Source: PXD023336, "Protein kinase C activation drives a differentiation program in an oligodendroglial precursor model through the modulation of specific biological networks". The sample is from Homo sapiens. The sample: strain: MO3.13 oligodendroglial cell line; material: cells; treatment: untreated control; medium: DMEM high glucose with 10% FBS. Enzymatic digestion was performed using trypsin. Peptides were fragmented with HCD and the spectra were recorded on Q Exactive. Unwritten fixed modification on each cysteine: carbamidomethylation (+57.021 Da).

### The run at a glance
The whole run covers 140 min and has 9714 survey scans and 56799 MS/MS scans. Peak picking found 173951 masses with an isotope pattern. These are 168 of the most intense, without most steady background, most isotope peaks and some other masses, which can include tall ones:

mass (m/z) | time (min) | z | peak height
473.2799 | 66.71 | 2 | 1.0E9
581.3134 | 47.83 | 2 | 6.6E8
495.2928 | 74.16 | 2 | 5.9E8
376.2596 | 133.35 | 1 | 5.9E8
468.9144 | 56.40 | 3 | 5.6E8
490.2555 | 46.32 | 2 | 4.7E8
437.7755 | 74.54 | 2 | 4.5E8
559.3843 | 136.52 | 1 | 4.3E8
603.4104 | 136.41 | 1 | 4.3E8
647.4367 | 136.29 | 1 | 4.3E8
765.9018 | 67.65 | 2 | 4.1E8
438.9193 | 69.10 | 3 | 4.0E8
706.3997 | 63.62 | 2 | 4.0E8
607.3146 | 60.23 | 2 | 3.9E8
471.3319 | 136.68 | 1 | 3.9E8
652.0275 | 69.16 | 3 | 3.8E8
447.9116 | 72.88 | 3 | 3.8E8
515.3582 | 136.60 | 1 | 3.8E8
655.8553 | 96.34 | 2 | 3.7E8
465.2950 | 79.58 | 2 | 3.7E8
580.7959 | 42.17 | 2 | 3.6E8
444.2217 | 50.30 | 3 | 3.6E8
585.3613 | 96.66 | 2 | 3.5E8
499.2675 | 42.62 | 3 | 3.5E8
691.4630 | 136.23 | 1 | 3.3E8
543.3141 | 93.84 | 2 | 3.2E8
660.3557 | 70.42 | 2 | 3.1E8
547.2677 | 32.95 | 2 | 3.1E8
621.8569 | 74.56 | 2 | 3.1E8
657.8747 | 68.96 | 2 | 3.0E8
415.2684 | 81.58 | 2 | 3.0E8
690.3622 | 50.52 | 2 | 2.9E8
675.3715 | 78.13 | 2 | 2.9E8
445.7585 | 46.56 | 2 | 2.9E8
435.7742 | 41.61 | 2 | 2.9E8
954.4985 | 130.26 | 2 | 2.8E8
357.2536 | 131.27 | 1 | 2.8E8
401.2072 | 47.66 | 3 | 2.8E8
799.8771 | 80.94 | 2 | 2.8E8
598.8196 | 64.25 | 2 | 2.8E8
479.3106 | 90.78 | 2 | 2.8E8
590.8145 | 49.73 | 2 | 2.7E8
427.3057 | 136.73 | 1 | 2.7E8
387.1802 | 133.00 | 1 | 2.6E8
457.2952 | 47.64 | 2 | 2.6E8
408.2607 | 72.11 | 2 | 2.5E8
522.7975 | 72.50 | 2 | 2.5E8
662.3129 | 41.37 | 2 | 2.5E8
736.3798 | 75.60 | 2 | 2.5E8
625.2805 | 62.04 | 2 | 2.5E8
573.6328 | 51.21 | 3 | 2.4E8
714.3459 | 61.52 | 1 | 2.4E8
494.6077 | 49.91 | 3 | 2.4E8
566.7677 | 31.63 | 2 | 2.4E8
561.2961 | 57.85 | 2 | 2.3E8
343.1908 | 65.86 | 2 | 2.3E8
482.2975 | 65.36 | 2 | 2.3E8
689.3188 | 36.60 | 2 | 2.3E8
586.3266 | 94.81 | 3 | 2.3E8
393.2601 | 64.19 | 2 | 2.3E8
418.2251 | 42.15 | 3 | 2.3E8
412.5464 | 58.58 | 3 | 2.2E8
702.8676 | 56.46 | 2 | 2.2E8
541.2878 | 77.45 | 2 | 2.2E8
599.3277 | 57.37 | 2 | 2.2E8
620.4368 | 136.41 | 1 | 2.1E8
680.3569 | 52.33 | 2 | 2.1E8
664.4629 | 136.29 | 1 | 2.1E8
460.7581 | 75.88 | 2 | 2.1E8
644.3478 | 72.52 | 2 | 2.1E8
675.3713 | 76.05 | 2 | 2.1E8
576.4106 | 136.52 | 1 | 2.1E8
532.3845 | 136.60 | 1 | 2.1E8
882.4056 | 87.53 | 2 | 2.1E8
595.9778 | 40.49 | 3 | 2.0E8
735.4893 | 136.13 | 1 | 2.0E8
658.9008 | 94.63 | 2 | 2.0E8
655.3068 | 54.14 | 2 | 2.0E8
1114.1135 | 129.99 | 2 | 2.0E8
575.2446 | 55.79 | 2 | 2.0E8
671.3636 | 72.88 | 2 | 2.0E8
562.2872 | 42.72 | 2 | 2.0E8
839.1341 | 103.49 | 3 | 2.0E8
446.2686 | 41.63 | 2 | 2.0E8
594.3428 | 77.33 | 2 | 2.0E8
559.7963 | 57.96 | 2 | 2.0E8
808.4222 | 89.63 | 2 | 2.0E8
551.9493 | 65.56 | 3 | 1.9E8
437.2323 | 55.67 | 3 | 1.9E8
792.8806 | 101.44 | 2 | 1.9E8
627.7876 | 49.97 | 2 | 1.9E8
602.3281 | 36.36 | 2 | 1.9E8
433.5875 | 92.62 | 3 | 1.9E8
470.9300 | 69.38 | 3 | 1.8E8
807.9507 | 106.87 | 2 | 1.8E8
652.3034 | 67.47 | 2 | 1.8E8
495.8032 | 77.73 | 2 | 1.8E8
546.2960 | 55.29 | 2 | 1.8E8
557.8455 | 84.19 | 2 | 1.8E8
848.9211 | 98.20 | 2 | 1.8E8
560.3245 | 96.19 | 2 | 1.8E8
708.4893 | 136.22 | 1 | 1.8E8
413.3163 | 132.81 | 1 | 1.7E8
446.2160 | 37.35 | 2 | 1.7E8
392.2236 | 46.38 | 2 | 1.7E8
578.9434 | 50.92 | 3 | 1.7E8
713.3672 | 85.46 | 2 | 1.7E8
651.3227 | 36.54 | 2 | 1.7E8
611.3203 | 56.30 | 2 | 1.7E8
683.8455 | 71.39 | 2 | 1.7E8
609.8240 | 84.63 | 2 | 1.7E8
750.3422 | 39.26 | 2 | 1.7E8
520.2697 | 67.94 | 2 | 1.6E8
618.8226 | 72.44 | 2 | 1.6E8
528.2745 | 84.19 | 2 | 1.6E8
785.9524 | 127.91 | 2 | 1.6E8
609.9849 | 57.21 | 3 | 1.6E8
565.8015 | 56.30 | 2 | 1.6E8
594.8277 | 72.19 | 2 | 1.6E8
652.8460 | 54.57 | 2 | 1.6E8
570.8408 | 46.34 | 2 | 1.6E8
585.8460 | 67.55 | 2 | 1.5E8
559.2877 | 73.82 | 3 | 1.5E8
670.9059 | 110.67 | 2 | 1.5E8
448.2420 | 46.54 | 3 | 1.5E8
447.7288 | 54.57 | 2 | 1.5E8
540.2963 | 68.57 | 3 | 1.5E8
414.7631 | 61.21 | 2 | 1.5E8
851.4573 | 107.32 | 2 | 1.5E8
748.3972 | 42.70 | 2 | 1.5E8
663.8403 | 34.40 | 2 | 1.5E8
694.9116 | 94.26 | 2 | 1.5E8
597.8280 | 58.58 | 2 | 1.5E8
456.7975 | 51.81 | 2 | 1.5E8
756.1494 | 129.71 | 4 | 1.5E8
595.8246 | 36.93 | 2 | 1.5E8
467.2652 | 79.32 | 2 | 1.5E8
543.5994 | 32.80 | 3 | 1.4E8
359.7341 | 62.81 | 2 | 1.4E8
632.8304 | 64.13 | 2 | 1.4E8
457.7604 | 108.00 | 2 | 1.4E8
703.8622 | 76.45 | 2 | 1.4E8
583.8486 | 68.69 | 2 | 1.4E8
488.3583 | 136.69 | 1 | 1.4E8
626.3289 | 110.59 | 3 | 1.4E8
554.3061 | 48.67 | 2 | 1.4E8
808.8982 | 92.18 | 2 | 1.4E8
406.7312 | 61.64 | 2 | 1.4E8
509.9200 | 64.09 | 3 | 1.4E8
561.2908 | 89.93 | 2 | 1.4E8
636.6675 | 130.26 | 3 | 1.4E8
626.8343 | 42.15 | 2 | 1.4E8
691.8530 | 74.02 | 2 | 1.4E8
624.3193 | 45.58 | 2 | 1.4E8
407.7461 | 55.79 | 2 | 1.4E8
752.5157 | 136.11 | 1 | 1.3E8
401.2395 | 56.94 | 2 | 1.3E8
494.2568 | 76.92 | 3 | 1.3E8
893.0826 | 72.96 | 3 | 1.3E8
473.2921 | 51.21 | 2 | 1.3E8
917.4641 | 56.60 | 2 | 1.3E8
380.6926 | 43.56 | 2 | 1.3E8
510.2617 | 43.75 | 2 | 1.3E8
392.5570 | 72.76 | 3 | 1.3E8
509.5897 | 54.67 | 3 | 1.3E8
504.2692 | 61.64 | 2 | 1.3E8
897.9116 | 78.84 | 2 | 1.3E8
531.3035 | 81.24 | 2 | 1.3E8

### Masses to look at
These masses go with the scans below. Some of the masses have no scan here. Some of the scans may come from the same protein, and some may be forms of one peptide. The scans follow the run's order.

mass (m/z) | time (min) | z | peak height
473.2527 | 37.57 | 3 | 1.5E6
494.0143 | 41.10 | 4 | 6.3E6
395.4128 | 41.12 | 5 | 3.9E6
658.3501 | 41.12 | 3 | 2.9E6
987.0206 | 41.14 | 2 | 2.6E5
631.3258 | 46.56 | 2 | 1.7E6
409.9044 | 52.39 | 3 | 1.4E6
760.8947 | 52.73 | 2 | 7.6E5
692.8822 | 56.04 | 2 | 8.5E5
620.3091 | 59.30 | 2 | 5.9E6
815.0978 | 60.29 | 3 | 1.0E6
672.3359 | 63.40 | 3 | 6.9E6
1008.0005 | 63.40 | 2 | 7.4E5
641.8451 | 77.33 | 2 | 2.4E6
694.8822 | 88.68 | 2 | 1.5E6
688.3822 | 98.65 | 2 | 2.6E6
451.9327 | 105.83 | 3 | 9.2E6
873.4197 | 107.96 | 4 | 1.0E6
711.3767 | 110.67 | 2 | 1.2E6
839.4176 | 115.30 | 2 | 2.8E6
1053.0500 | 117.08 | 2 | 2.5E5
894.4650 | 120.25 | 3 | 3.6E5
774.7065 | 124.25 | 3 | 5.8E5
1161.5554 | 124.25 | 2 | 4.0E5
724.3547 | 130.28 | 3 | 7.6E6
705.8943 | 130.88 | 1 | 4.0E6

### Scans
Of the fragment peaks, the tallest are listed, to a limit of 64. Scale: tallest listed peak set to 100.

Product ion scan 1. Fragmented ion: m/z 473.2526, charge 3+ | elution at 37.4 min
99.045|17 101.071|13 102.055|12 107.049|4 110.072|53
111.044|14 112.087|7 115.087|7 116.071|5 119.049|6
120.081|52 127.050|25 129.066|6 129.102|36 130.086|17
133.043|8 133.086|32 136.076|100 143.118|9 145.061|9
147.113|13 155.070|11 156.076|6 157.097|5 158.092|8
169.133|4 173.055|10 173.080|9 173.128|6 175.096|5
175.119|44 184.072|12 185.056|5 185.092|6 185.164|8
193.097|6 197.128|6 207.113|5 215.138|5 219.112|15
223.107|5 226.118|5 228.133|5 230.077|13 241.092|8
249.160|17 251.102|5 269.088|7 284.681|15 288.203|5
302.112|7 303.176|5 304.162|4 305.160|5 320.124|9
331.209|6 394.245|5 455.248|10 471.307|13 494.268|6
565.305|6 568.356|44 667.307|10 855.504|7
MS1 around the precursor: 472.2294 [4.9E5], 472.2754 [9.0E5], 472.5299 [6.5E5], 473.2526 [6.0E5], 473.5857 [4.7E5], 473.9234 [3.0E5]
Annotated peaks: immonium R-NH3 (112.087), immonium Y (136.076), a2+ (145.061), y1-NH3+ (158.092), b2+ (173.055), y1+ (175.119), internal GGL (228.133), b3+ (230.077), b4-H2O+ (269.088), y5++ (284.681), internal PPAK (394.245), y4+ (471.307), y5+ (568.356), y8+ (855.504)
Putative peptide: GDGGLYSSLPPAKR
Chance of being right: 0.90
From: Tumor necrosis factor receptor superfamily member 16 (NGFR, P08138)

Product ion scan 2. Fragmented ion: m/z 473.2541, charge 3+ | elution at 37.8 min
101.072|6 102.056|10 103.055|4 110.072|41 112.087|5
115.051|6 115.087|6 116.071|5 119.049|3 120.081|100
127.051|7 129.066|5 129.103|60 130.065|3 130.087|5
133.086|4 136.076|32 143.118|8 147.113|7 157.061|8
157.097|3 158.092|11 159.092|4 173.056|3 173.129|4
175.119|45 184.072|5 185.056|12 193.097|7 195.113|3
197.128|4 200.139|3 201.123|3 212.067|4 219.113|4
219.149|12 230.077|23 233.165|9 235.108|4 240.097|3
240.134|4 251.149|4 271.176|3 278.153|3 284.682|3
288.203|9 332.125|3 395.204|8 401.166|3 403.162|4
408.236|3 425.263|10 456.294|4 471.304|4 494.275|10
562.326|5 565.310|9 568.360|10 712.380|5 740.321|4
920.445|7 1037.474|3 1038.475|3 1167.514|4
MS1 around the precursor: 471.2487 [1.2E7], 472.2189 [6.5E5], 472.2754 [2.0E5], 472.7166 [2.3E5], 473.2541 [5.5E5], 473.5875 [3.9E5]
Same precursor as scan 1 and at about the same time. The peaks in common include scan 1's b2+, b3+, y1+, y4+, y5+ and y5++.
Annotated peaks: immonium R-NH3 (112.087), immonium Y (136.076), y1-NH3+ (158.092), b2+ (173.056), y1+ (175.119), b3-H2O+ (212.067), b3+ (230.077), y5++ (284.682), y4+ (471.304), y5+ (568.360)
Putative peptide: GDGGLYSSLPPAKR
Chance of being right: 0.90
From: Tumor necrosis factor receptor superfamily member 16 (NGFR, P08138)

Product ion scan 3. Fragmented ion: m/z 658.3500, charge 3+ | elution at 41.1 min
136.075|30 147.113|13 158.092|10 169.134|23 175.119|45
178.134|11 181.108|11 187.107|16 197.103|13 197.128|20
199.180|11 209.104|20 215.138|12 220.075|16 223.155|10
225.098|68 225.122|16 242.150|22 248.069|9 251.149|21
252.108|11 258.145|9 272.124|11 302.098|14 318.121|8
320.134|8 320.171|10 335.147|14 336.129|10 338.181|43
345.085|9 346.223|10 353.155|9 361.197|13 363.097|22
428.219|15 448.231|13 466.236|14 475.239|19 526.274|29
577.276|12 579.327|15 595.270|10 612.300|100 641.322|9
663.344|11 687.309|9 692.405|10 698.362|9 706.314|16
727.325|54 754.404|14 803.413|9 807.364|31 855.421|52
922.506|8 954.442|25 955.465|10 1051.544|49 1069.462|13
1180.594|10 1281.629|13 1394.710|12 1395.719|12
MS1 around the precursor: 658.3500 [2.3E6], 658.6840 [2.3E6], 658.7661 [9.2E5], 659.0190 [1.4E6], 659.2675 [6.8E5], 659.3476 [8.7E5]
Annotated peaks: y1-NH3+ (158.092), internal PV-CO (169.134), y1+ (175.119), internal SH-CO (197.103), internal PV (197.128), internal LT (215.138), internal HL-CO (223.155), internal SH (225.098), b2-NH3+ (225.122), b2+ (242.150), internal HL (251.149), internal HN (252.108), internal SHL-H2O (320.171), internal SHL (338.181), internal QSH (353.155), y2+ (361.197), y6++ (428.219), b4-H2O+ (448.231), b4+ (466.236), y3+ (475.239), y8++ (526.274), b5+ (579.327), y4-NH3+ (595.270), y4+ (612.300), y10++ (641.322), b6+ (692.405), y5+ (727.325), y12++ (754.404), y6+ (855.421), b8+ (922.506), y8+ (1051.544), y9+ (1180.594), y10+ (1281.629), y11+ (1394.710), y11+ iso1 (1395.719)
Putative peptide: LQSHLLTEPVKDHNWR
Chance of being right: 0.99
From: Tripartite motif-containing protein 16 (TRIM16, O95361)
Probable co-eluting peptide: CSDFTEEICR [z=2] - b2+ (248.069), y2+ (335.147), b3+ (363.097), y4+ (577.276), y5+ (706.314), y6+ (807.364), y8+ (1069.462)

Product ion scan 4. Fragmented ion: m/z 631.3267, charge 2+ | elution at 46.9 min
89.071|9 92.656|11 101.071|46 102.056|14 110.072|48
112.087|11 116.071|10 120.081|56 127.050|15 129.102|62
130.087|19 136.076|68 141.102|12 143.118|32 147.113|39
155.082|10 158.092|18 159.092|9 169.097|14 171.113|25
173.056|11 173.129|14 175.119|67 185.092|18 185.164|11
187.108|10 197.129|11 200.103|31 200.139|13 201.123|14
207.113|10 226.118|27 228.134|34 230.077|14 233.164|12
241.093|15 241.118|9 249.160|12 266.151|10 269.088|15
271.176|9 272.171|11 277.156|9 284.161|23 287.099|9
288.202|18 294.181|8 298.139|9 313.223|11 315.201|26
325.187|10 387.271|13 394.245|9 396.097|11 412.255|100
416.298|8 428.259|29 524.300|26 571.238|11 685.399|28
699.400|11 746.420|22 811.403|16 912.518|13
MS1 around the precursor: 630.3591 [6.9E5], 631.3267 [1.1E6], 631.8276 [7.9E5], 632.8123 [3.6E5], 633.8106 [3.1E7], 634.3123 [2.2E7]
Relative to scan 1, this peptide measures about 156.10 Da lighter. Recurring here: that scan's b2+ and b3+. Moved by the same mass: that scan's y4+ to 315.201 (y3+ here), y5+ to 412.255 (y4+ here), y8+ to 699.400 (y7+ here).
Annotated peaks: y1-H2O+ (129.102), y1-NH3+ (130.087), immonium Y (136.076), y1+ (147.113), b2+ (173.056), y2-H2O+ (200.139), y2-NH3+ (201.123), internal GGL (228.134), b3+ (230.077), internal PPA (266.151), b4-H2O+ (269.088), b4+ (287.099), y3+ (315.201), y4-H2O+ (394.245), y4+ (412.255), y7+ (699.400)
Putative peptide: GDGGLYSSLPPAK
Chance of being right: 0.99
From: Tumor necrosis factor receptor superfamily member 16 (NGFR, P08138)

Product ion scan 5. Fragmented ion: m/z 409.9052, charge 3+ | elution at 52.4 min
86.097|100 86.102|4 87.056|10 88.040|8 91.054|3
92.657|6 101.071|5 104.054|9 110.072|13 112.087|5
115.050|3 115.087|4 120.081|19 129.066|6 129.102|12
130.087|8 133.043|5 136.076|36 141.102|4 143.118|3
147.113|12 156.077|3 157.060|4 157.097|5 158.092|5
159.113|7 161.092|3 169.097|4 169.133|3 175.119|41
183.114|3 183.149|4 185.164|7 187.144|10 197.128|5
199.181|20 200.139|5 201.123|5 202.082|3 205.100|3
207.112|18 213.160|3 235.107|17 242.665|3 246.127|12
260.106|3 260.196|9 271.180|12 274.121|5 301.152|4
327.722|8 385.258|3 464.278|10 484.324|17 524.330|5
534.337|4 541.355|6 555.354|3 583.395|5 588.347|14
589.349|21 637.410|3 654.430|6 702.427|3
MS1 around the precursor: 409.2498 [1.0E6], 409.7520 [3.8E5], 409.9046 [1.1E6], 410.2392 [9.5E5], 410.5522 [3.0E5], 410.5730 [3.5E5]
Annotated peaks: immonium L/I (86.097), a1+ (87.056), immonium R-NH3 (112.087), immonium C(cam) (133.043), y1-NH3+ (158.092), y1+ (175.119), b2+ (202.082), y4++ (271.180), b3+ (301.152), y5++ (327.722), y7++ (464.278), y4-NH3+ (524.330), y4+ (541.355), y5-NH3+ (637.410), y5+ (654.430)
Putative peptide: NSVCIIPLRR
Chance of being right: 0.99
From: U3 small nucleolar RNA-interacting protein 2 (RRP9, O43818)

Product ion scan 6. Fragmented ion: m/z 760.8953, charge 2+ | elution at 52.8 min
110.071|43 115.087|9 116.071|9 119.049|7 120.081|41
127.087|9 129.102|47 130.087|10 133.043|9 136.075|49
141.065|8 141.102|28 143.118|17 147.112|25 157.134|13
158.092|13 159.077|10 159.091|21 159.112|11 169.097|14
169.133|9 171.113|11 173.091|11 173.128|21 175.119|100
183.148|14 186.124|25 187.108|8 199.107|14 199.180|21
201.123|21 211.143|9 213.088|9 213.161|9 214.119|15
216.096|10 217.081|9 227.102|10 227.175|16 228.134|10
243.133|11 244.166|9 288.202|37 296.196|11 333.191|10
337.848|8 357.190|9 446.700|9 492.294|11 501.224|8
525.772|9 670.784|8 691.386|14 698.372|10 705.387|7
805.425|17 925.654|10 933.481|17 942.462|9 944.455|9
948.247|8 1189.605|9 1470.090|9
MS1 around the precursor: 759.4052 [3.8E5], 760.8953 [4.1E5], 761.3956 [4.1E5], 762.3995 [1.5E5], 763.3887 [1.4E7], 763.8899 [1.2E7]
Annotated peaks: immonium F (120.081), y1-NH3+ (158.092), a2+ (159.112), b2-H2O+ (169.097), y1+ (175.119), b2+ (187.108), internal GGL (228.134), y2+ (288.202), y4+ (492.294), y6+ (691.386), y7+ (805.425), y8+ (933.481)
Putative peptide: VSSSGGLQNAQFGIR
Chance of being right: 0.99
From: N-acetylglucosamine-1-phosphodiester alpha-N-acetylglucosaminidase (NAGPA, Q9UK23)

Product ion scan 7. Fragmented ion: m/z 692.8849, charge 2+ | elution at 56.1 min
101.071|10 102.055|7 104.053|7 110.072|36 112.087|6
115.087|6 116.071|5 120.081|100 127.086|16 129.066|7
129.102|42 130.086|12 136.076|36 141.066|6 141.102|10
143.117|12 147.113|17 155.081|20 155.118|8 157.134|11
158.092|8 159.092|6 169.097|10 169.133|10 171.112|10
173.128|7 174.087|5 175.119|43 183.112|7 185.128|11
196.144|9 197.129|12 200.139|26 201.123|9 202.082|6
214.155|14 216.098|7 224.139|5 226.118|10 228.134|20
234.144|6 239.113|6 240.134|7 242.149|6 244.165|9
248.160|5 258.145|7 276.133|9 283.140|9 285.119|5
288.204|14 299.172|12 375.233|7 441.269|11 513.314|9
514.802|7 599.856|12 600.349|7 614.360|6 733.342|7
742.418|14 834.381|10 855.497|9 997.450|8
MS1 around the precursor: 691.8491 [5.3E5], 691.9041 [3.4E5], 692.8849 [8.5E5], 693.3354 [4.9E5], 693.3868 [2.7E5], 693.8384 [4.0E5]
Annotated peaks: immonium Q (101.071), immonium R-NH3 (112.087), y1-NH3+ (158.092), a2+ (174.087), y1+ (175.119), b2+ (202.082), b3-H2O+ (285.119), y2+ (288.204), y4+ (513.314), y5+ (614.360), y6+ (742.418), y7+ (855.497)
Putative peptide: NSTNLIQTPQIR
Chance of being right: 0.90
From: Glutamine and serine-rich protein 1 (QSER1, Q2KHR3)

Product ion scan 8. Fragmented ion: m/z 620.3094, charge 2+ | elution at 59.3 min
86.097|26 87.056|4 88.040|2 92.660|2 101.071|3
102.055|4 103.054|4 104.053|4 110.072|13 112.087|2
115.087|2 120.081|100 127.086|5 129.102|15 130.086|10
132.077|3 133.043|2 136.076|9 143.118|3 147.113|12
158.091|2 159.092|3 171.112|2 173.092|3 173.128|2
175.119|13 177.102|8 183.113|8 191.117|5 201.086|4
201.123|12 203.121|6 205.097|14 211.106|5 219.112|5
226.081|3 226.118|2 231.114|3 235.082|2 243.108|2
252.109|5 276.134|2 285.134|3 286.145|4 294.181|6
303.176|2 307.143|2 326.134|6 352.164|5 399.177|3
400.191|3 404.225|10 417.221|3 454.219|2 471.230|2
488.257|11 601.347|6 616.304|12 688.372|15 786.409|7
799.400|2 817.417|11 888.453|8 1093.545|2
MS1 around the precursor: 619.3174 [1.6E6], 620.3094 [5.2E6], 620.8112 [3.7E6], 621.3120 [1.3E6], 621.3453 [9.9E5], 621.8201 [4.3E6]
Annotated peaks: immonium L/I (86.097), immonium N (87.056), immonium Q (101.071), immonium E (102.055), immonium R-NH3 (112.087), immonium F (120.081), y1-NH3+ (158.091), internal AE-CO (173.092), internal SI-CO (173.128), y1+ (175.119), a2+ (177.102), internal SI-H2O (183.113), internal FA-CO (191.117), internal AE (201.086), internal SI (201.123), b2+ (205.097), internal FA (219.112), internal NQ (243.108), internal GFA (276.134), y2+ (303.176), b3+ (352.164), y3-NH3+ (400.191), y3+ (417.221), y4-NH3+ (471.230), y4+ (488.257), y5+ (601.347), y6+ (688.372), y7-H2O+ (799.400), y7+ (817.417), y8+ (888.453)
Putative peptide: FGFAESIANQR
Chance of being right: 0.99
From: Exosome complex component RRP45 (EXOSC9, Q06265)

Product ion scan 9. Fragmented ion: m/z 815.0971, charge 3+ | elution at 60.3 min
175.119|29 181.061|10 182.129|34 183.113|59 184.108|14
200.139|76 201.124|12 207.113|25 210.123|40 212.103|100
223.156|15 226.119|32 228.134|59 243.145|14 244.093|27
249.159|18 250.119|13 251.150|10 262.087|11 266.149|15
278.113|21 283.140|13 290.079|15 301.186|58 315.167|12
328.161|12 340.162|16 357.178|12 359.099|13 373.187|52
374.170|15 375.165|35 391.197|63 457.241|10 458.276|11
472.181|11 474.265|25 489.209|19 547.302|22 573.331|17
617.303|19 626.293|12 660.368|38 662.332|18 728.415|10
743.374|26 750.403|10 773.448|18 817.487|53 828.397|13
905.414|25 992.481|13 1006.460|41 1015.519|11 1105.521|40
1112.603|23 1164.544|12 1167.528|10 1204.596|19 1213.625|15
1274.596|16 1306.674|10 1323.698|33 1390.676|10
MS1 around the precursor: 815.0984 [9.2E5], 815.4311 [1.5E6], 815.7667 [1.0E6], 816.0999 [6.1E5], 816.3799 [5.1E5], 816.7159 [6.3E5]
Annotated peaks: a2+ (200.139), b2-H2O+ (210.123), b2+ (228.134), internal VNN (328.161), internal PNQ (340.162), b3-H2O+ (373.187), b3-NH3+ (374.170), internal PNY (375.165), b3+ (391.197), y4-NH3+ (457.241), y4+ (474.265), internal PNYN (489.209), y5+ (573.331), internal PNYNK (617.303), y6+ (660.368), y7+ (773.448), b8+ (992.481), y10+ (1112.603), y12-NH3+ (1306.674), y12+ (1323.698)
Putative peptide: QVYIPNYNKPNPNQISVNNVK
Chance of being right: 0.90
From: Metastasis-associated protein MTA1 (MTA1, Q13330)

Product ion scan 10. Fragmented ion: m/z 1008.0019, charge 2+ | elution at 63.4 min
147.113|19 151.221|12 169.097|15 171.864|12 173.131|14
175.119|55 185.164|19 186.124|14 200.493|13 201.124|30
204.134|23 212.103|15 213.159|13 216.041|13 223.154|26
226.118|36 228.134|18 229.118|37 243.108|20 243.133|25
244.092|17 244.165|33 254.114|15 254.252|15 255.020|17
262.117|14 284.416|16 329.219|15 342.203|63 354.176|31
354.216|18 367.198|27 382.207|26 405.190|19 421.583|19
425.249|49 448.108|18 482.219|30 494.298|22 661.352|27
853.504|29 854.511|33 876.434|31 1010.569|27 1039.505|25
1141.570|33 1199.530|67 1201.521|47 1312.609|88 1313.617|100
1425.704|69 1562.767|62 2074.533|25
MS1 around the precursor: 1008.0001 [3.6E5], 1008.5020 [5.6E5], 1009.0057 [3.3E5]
Annotated peaks: b2+ (169.097), y1+ (175.119), internal GGL (228.134), internal QGG (243.108), b4+ (354.176), internal PQGV (382.207), y6+ (661.352), y8+ (876.434), y9+ (1039.505), y10+ (1199.530), y11+ (1312.609), y11+ iso1 (1313.617), y12+ (1425.704), y13+ (1562.767)
Putative peptide: APQGVHLICYSQGGLVCR
Chance of being right: 0.99
From: Lysosomal thioesterase PPT2 (PPT2, Q9UMR5)

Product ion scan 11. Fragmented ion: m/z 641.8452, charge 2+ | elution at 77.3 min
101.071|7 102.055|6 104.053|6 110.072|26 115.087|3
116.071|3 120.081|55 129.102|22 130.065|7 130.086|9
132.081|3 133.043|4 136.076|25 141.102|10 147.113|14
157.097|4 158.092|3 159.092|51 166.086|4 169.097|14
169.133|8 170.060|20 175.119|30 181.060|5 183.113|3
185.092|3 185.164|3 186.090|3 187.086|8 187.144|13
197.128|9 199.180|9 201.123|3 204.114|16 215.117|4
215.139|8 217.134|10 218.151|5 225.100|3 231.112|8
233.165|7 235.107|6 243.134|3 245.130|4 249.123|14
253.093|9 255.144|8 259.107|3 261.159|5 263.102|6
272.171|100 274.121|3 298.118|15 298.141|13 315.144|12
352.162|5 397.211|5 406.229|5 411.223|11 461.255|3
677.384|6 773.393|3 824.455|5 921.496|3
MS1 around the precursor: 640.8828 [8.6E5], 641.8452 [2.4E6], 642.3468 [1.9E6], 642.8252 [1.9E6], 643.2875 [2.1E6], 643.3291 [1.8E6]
Annotated peaks: immonium E (102.055), immonium C(cam) (133.043), y1-NH3+ (158.092), a2+ (169.133), y1+ (175.119), b2+ (197.128), y2-NH3+ (255.144), y2+ (272.171), internal PAE (298.141), b4+ (397.211), internal PAEL (411.223), y6+ (773.393)
Putative peptide: VPAELICLDPR
Chance of being right: 0.99
From: WD repeat-containing protein 46 (WDR46, O15213)

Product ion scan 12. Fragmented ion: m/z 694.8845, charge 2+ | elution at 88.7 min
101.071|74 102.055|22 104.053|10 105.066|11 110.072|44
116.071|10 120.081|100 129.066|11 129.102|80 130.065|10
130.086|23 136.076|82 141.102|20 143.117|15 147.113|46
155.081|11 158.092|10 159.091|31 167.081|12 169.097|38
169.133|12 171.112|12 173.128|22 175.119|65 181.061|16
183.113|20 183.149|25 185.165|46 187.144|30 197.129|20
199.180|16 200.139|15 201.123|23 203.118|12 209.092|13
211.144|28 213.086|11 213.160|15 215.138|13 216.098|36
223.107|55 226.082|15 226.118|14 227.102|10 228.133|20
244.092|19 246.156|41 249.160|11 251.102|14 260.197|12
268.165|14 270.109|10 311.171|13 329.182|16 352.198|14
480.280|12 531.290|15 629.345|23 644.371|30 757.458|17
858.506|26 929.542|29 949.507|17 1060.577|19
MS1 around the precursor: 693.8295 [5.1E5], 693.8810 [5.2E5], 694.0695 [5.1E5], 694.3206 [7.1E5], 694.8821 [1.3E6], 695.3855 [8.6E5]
Annotated peaks: immonium Q (101.071), immonium E (102.055), immonium M (104.053), y1-NH3+ (158.092), a2+ (173.128), y1+ (175.119), b2-H2O+ (183.113), b2+ (201.123), b3-H2O+ (311.171), b3+ (329.182), y4+ (531.290), y5+ (644.371), y6+ (757.458), y7+ (858.506), y8+ (929.542), y9+ (1060.577)
Putative peptide: LSQMATILNLER
Chance of being right: 0.99
From: Conserved oligomeric Golgi complex subunit 4 (COG4, Q9H9E3)

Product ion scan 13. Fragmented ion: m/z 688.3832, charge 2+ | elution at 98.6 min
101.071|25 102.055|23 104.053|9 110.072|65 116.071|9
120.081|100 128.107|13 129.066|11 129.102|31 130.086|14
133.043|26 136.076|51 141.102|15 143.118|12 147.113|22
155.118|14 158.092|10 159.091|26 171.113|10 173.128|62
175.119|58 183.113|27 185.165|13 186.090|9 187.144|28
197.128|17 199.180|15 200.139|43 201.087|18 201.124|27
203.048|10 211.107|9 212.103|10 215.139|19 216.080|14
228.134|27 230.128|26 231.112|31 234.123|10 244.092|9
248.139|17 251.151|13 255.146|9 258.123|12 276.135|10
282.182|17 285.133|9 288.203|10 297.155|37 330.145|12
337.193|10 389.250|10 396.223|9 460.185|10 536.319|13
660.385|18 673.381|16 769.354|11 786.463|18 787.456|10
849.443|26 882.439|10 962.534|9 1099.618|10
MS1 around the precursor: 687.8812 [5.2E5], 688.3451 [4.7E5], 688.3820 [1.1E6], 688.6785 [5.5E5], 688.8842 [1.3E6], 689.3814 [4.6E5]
Annotated peaks: immonium E (102.055), immonium F (120.081), y1-NH3+ (158.092), y1+ (175.119), a2+ (200.139), b2-NH3+ (211.107), b2+ (228.134), b3-H2O+ (297.155), b4-H2O+ (396.223), y4+ (536.319), y7+ (849.443), y8+ (962.534)
Putative peptide: NLSVLPESTLFR
Chance of being right: 0.90
From: DNA replication ATP-dependent helicase/nuclease DNA2 (DNA2, P51530)
Probable co-eluting peptide: QFAEILHFTLR [z=2] - b2+ (276.135), y2+ (288.203), y3+ (389.250), y5+ (673.381), y6+ (786.463), y9+ (1099.618)

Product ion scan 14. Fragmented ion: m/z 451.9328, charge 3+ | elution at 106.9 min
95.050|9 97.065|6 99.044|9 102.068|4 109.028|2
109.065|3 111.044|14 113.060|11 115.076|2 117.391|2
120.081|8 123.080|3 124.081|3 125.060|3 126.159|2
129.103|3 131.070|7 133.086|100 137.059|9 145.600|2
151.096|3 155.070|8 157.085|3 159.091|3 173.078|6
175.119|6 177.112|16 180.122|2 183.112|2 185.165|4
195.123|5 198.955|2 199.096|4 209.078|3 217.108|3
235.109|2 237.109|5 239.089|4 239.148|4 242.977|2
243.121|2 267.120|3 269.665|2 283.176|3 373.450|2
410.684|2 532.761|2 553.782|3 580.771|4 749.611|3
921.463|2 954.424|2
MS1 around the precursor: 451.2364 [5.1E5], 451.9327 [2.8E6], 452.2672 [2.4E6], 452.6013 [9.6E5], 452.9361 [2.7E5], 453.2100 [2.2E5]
Annotated peaks: -
Putative peptide: no peptide assigned

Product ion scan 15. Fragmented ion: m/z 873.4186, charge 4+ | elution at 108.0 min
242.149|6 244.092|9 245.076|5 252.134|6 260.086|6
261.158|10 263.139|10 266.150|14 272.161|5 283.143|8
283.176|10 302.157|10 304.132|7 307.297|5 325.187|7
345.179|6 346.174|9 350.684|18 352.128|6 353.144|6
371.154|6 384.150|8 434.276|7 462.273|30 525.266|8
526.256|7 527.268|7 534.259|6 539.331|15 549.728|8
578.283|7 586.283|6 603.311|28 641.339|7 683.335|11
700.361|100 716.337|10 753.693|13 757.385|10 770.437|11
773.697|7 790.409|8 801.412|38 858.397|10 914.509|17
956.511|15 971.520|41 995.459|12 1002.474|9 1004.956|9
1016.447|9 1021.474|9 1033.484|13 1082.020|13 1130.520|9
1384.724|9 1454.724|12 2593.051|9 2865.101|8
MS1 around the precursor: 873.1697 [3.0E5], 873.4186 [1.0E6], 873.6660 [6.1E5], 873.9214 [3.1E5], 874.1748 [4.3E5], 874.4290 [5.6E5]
Annotated peaks: b2+ (263.139), y5++ (302.157), y6++ (350.684), y5-NH3+ (586.283), y5+ (603.311), y6-NH3+ (683.335), y6+ (700.361), y7+ (801.412)
Putative peptide: VYIEDDIKDNSNVSNNNGFIPPNETPEEAVR at M+1
Chance of being right: 0.50
From: E3 ubiquitin-protein ligase RNF139 (RNF139, Q8WU17), if the peptide is right

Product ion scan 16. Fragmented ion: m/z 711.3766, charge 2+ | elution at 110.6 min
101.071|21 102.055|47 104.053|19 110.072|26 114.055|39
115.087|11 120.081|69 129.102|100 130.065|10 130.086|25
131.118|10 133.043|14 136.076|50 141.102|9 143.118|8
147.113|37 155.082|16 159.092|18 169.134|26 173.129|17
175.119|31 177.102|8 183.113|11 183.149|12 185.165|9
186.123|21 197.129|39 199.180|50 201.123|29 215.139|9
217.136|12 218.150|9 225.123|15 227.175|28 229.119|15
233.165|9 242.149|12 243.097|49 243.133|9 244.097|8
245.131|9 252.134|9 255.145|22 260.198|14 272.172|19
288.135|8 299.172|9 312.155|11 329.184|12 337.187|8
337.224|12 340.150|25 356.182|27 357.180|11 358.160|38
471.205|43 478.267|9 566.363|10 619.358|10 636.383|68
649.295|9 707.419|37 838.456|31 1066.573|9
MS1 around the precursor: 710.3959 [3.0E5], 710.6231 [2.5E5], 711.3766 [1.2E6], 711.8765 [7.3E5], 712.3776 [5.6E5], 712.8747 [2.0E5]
Annotated peaks: immonium E (102.055), immonium M (104.053), b1+ (114.055), y1+ (175.119), b2+ (243.097), internal PGP (252.134), y2-NH3+ (255.145), y2+ (272.172), internal ELD-H2O (340.150), b3+ (356.182), internal ELD (358.160), b4+ (471.205), y6-NH3+ (619.358), y6+ (636.383), y7+ (707.419), y8+ (838.456), y10+ (1066.573)
Putative peptide: (ac)-AELDLMAPGPLPR
Chance of being right: 0.99
From: Tripartite motif-containing protein 16 (TRIM16, O95361)

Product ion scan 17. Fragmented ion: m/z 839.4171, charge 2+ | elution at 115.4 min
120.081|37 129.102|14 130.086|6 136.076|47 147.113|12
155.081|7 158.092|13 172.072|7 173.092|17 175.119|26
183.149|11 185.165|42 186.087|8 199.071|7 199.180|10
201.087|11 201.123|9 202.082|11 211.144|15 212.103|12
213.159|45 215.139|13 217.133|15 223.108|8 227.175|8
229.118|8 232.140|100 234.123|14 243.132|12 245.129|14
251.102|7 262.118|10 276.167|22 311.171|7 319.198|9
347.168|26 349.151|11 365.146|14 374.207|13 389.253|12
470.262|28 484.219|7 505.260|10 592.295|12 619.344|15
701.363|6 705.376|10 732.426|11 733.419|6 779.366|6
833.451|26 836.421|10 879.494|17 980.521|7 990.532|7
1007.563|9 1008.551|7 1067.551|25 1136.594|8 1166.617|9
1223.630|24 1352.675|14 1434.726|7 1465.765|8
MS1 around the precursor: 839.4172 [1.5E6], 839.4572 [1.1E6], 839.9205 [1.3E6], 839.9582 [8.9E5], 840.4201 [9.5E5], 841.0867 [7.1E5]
Annotated peaks: immonium F (120.081), immonium Y (136.076), y1-NH3+ (158.092), y1+ (175.119), a2+ (223.108), y2+ (232.140), b2+ (251.102), y3+ (347.168), internal SNF (349.151), b3+ (365.146), internal PLY (374.207), y7+ (833.451), y8+ (980.521), y9+ (1067.551), y10+ (1166.617)
Putative peptide: YSNFVSFPLYLN(deam)GR
Chance of being right: 0.99
From: Heat shock protein 75 kDa, mitochondrial (TRAP1, Q12931)

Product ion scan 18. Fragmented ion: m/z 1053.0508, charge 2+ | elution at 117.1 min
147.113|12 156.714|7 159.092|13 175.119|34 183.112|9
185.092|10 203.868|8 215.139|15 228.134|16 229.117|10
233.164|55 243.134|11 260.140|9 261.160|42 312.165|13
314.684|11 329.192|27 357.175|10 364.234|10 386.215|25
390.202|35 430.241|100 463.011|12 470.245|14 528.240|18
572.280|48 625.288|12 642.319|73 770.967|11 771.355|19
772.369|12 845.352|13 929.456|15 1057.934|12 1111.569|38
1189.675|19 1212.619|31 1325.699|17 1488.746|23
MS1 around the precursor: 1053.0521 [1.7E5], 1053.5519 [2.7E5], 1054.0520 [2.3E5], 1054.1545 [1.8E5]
Annotated peaks: y1+ (175.119), internal LT (215.139), internal VQ (228.134), internal EV (229.117), a2+ (233.164), internal LE (243.134), b2+ (261.160), y3-NH3+ (312.165), y3+ (329.192), internal EVQ (357.175), b3+ (390.202), y4+ (430.241), y5-NH3+ (528.240), y6-NH3+ (625.288), y6+ (642.319), y7+ (771.355), y11+ (1111.569), y12+ (1212.619), y13+ (1325.699), y14+ (1488.746)
Putative peptide: FLEVQYLTGGLIEPDTPGR
Chance of being right: 0.99
From: Plectin (PLEC, Q15149)

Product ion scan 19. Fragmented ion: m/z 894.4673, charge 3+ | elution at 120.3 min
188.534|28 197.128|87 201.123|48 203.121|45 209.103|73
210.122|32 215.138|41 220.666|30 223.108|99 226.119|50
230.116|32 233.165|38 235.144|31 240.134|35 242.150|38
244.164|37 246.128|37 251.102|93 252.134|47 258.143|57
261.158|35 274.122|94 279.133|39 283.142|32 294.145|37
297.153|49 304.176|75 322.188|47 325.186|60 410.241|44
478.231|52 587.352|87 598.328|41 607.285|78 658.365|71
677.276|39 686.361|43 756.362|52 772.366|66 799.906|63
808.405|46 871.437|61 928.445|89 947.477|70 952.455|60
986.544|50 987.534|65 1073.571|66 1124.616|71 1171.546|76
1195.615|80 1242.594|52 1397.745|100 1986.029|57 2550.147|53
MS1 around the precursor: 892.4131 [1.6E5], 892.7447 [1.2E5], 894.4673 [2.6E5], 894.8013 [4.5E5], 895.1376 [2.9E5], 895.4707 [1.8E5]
Annotated peaks: b2+ (209.103), b4++ (226.119), y2-H2O+ (258.143), internal PQA (297.153), b3-H2O+ (304.176), b3+ (322.188), internal PVQ (325.186), internal PQAL (410.241), y4+ (478.231), b6-H2O+ (607.285), b7+ (772.366), b8+ (871.437), b9+ (928.445), b18-NH3++ (952.455), y9+ (986.544), y10+ (1073.571), b11+ (1171.546), y13+ (1397.745)
Putative peptide: HALESSFVGWGLPVQSPQALVAMEK
Chance of being right: 0.90
From: [F-actin]-monooxygenase MICAL1 (MICAL1, Q8TDZ2)

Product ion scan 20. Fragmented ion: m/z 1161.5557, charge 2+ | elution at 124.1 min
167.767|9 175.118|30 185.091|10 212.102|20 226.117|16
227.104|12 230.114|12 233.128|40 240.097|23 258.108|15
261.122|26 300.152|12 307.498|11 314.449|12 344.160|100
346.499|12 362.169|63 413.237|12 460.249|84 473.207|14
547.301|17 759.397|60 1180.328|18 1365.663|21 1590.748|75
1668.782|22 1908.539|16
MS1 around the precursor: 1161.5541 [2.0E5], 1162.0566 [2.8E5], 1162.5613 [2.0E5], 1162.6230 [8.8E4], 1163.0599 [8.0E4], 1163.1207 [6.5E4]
Annotated peaks: y1+ (175.118), internal PQ (226.117), internal EP (227.104), a2+ (230.114), internal PY-CO (233.128), b2-H2O+ (240.097), b2+ (258.108), internal PY (261.122), internal DAL (300.152), internal PYT-H2O (344.160), internal PYT (362.169), internal ALDL (413.237), y4+ (460.249), y7+ (759.397), y14+ (1590.748)
Putative peptide: QEPYTLPQGFTWDALDLGDR
Chance of being right: 0.90
From: Glycylpeptide N-tetradecanoyltransferase 1 (NMT1, P30419)

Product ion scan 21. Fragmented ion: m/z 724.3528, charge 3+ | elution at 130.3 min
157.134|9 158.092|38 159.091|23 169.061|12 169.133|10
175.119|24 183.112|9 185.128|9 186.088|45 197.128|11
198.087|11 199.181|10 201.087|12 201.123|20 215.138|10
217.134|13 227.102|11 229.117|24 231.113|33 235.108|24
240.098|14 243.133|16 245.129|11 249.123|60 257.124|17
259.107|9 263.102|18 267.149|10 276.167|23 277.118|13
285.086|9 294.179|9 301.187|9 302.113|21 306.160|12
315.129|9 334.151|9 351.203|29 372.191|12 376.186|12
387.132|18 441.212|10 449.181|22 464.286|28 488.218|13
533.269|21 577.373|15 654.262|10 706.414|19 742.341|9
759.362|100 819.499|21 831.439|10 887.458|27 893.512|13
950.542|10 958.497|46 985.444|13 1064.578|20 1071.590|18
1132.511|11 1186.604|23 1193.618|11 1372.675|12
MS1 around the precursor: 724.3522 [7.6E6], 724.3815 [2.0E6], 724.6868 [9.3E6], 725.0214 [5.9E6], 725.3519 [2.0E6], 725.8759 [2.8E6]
Annotated peaks: y1-NH3+ (158.092), immonium W (159.091), y1+ (175.119), a2+ (249.123), b2-H2O+ (259.107), y2+ (276.167), b2+ (277.118), b3-H2O+ (372.191), internal FLD (376.186), internal FWD (449.181), y4+ (533.269), y6-NH3+ (742.341), y6+ (759.362), y7+ (887.458), y8+ (958.497), b7+ (985.444), y10+ (1186.604), y11+ (1372.675)
Putative peptide: EFLDFFWDIAKPEQETR
Chance of being right: 0.99
From: Myb-binding protein 1A (MYBBP1A, Q9BQG0)

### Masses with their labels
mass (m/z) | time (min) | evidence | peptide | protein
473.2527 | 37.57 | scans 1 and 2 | GDGGLYSSLPPAKR | NGFR
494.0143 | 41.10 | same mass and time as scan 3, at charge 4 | LQSHLLTEPVKDHNWR | TRIM16
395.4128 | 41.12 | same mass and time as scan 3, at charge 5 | LQSHLLTEPVKDHNWR | TRIM16
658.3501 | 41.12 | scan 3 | LQSHLLTEPVKDHNWR | TRIM16
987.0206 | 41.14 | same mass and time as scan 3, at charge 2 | LQSHLLTEPVKDHNWR | TRIM16
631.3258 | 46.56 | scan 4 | GDGGLYSSLPPAK | NGFR
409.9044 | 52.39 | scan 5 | NSVCIIPLRR | RRP9
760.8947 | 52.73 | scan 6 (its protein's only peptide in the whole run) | VSSSGGLQNAQFGIR | NAGPA (rests on one peptide)
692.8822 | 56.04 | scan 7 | NSTNLIQTPQIR | QSER1
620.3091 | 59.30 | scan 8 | FGFAESIANQR | EXOSC9
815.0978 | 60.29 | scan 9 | QVYIPNYNKPNPNQISVNNVK | MTA1
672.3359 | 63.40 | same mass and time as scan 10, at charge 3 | APQGVHLICYSQGGLVCR | PPT2
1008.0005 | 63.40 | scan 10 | APQGVHLICYSQGGLVCR | PPT2
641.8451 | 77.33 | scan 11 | VPAELICLDPR | WDR46
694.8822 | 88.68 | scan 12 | LSQMATILNLER | COG4
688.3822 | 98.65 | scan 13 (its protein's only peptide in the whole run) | NLSVLPESTLFR | DNA2 (rests on one peptide)
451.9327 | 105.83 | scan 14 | unknown | -
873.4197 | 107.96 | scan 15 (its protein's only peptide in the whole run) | VYIEDDIKDNSNVSNNNGFIPPNETPEEAVR at M+1 (uncertain) | RNF139, if the peptide is right (rests on one peptide)
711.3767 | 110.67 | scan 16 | (ac)-AELDLMAPGPLPR | TRIM16
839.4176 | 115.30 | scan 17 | YSNFVSFPLYLN(deam)GR | TRAP1
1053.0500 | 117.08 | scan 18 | FLEVQYLTGGLIEPDTPGR | PLEC
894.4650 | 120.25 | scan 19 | HALESSFVGWGLPVQSPQALVAMEK | MICAL1
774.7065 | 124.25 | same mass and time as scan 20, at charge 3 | QEPYTLPQGFTWDALDLGDR | NMT1
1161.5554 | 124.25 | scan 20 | QEPYTLPQGFTWDALDLGDR | NMT1
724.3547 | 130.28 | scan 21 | EFLDFFWDIAKPEQETR | MYBBP1A
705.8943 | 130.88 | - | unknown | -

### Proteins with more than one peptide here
- Scans 1, 2 and 4: 2 peptides of Tumor necrosis factor receptor superfamily member 16 (NGFR, P08138). These scans cover residues 331-344 of its 427 residues.
- Scans 3 and 16: 2 peptides of Tripartite motif-containing protein 16 (TRIM16, O95361). These scans cover residues 2-14 and 114-129 of its 564 residues.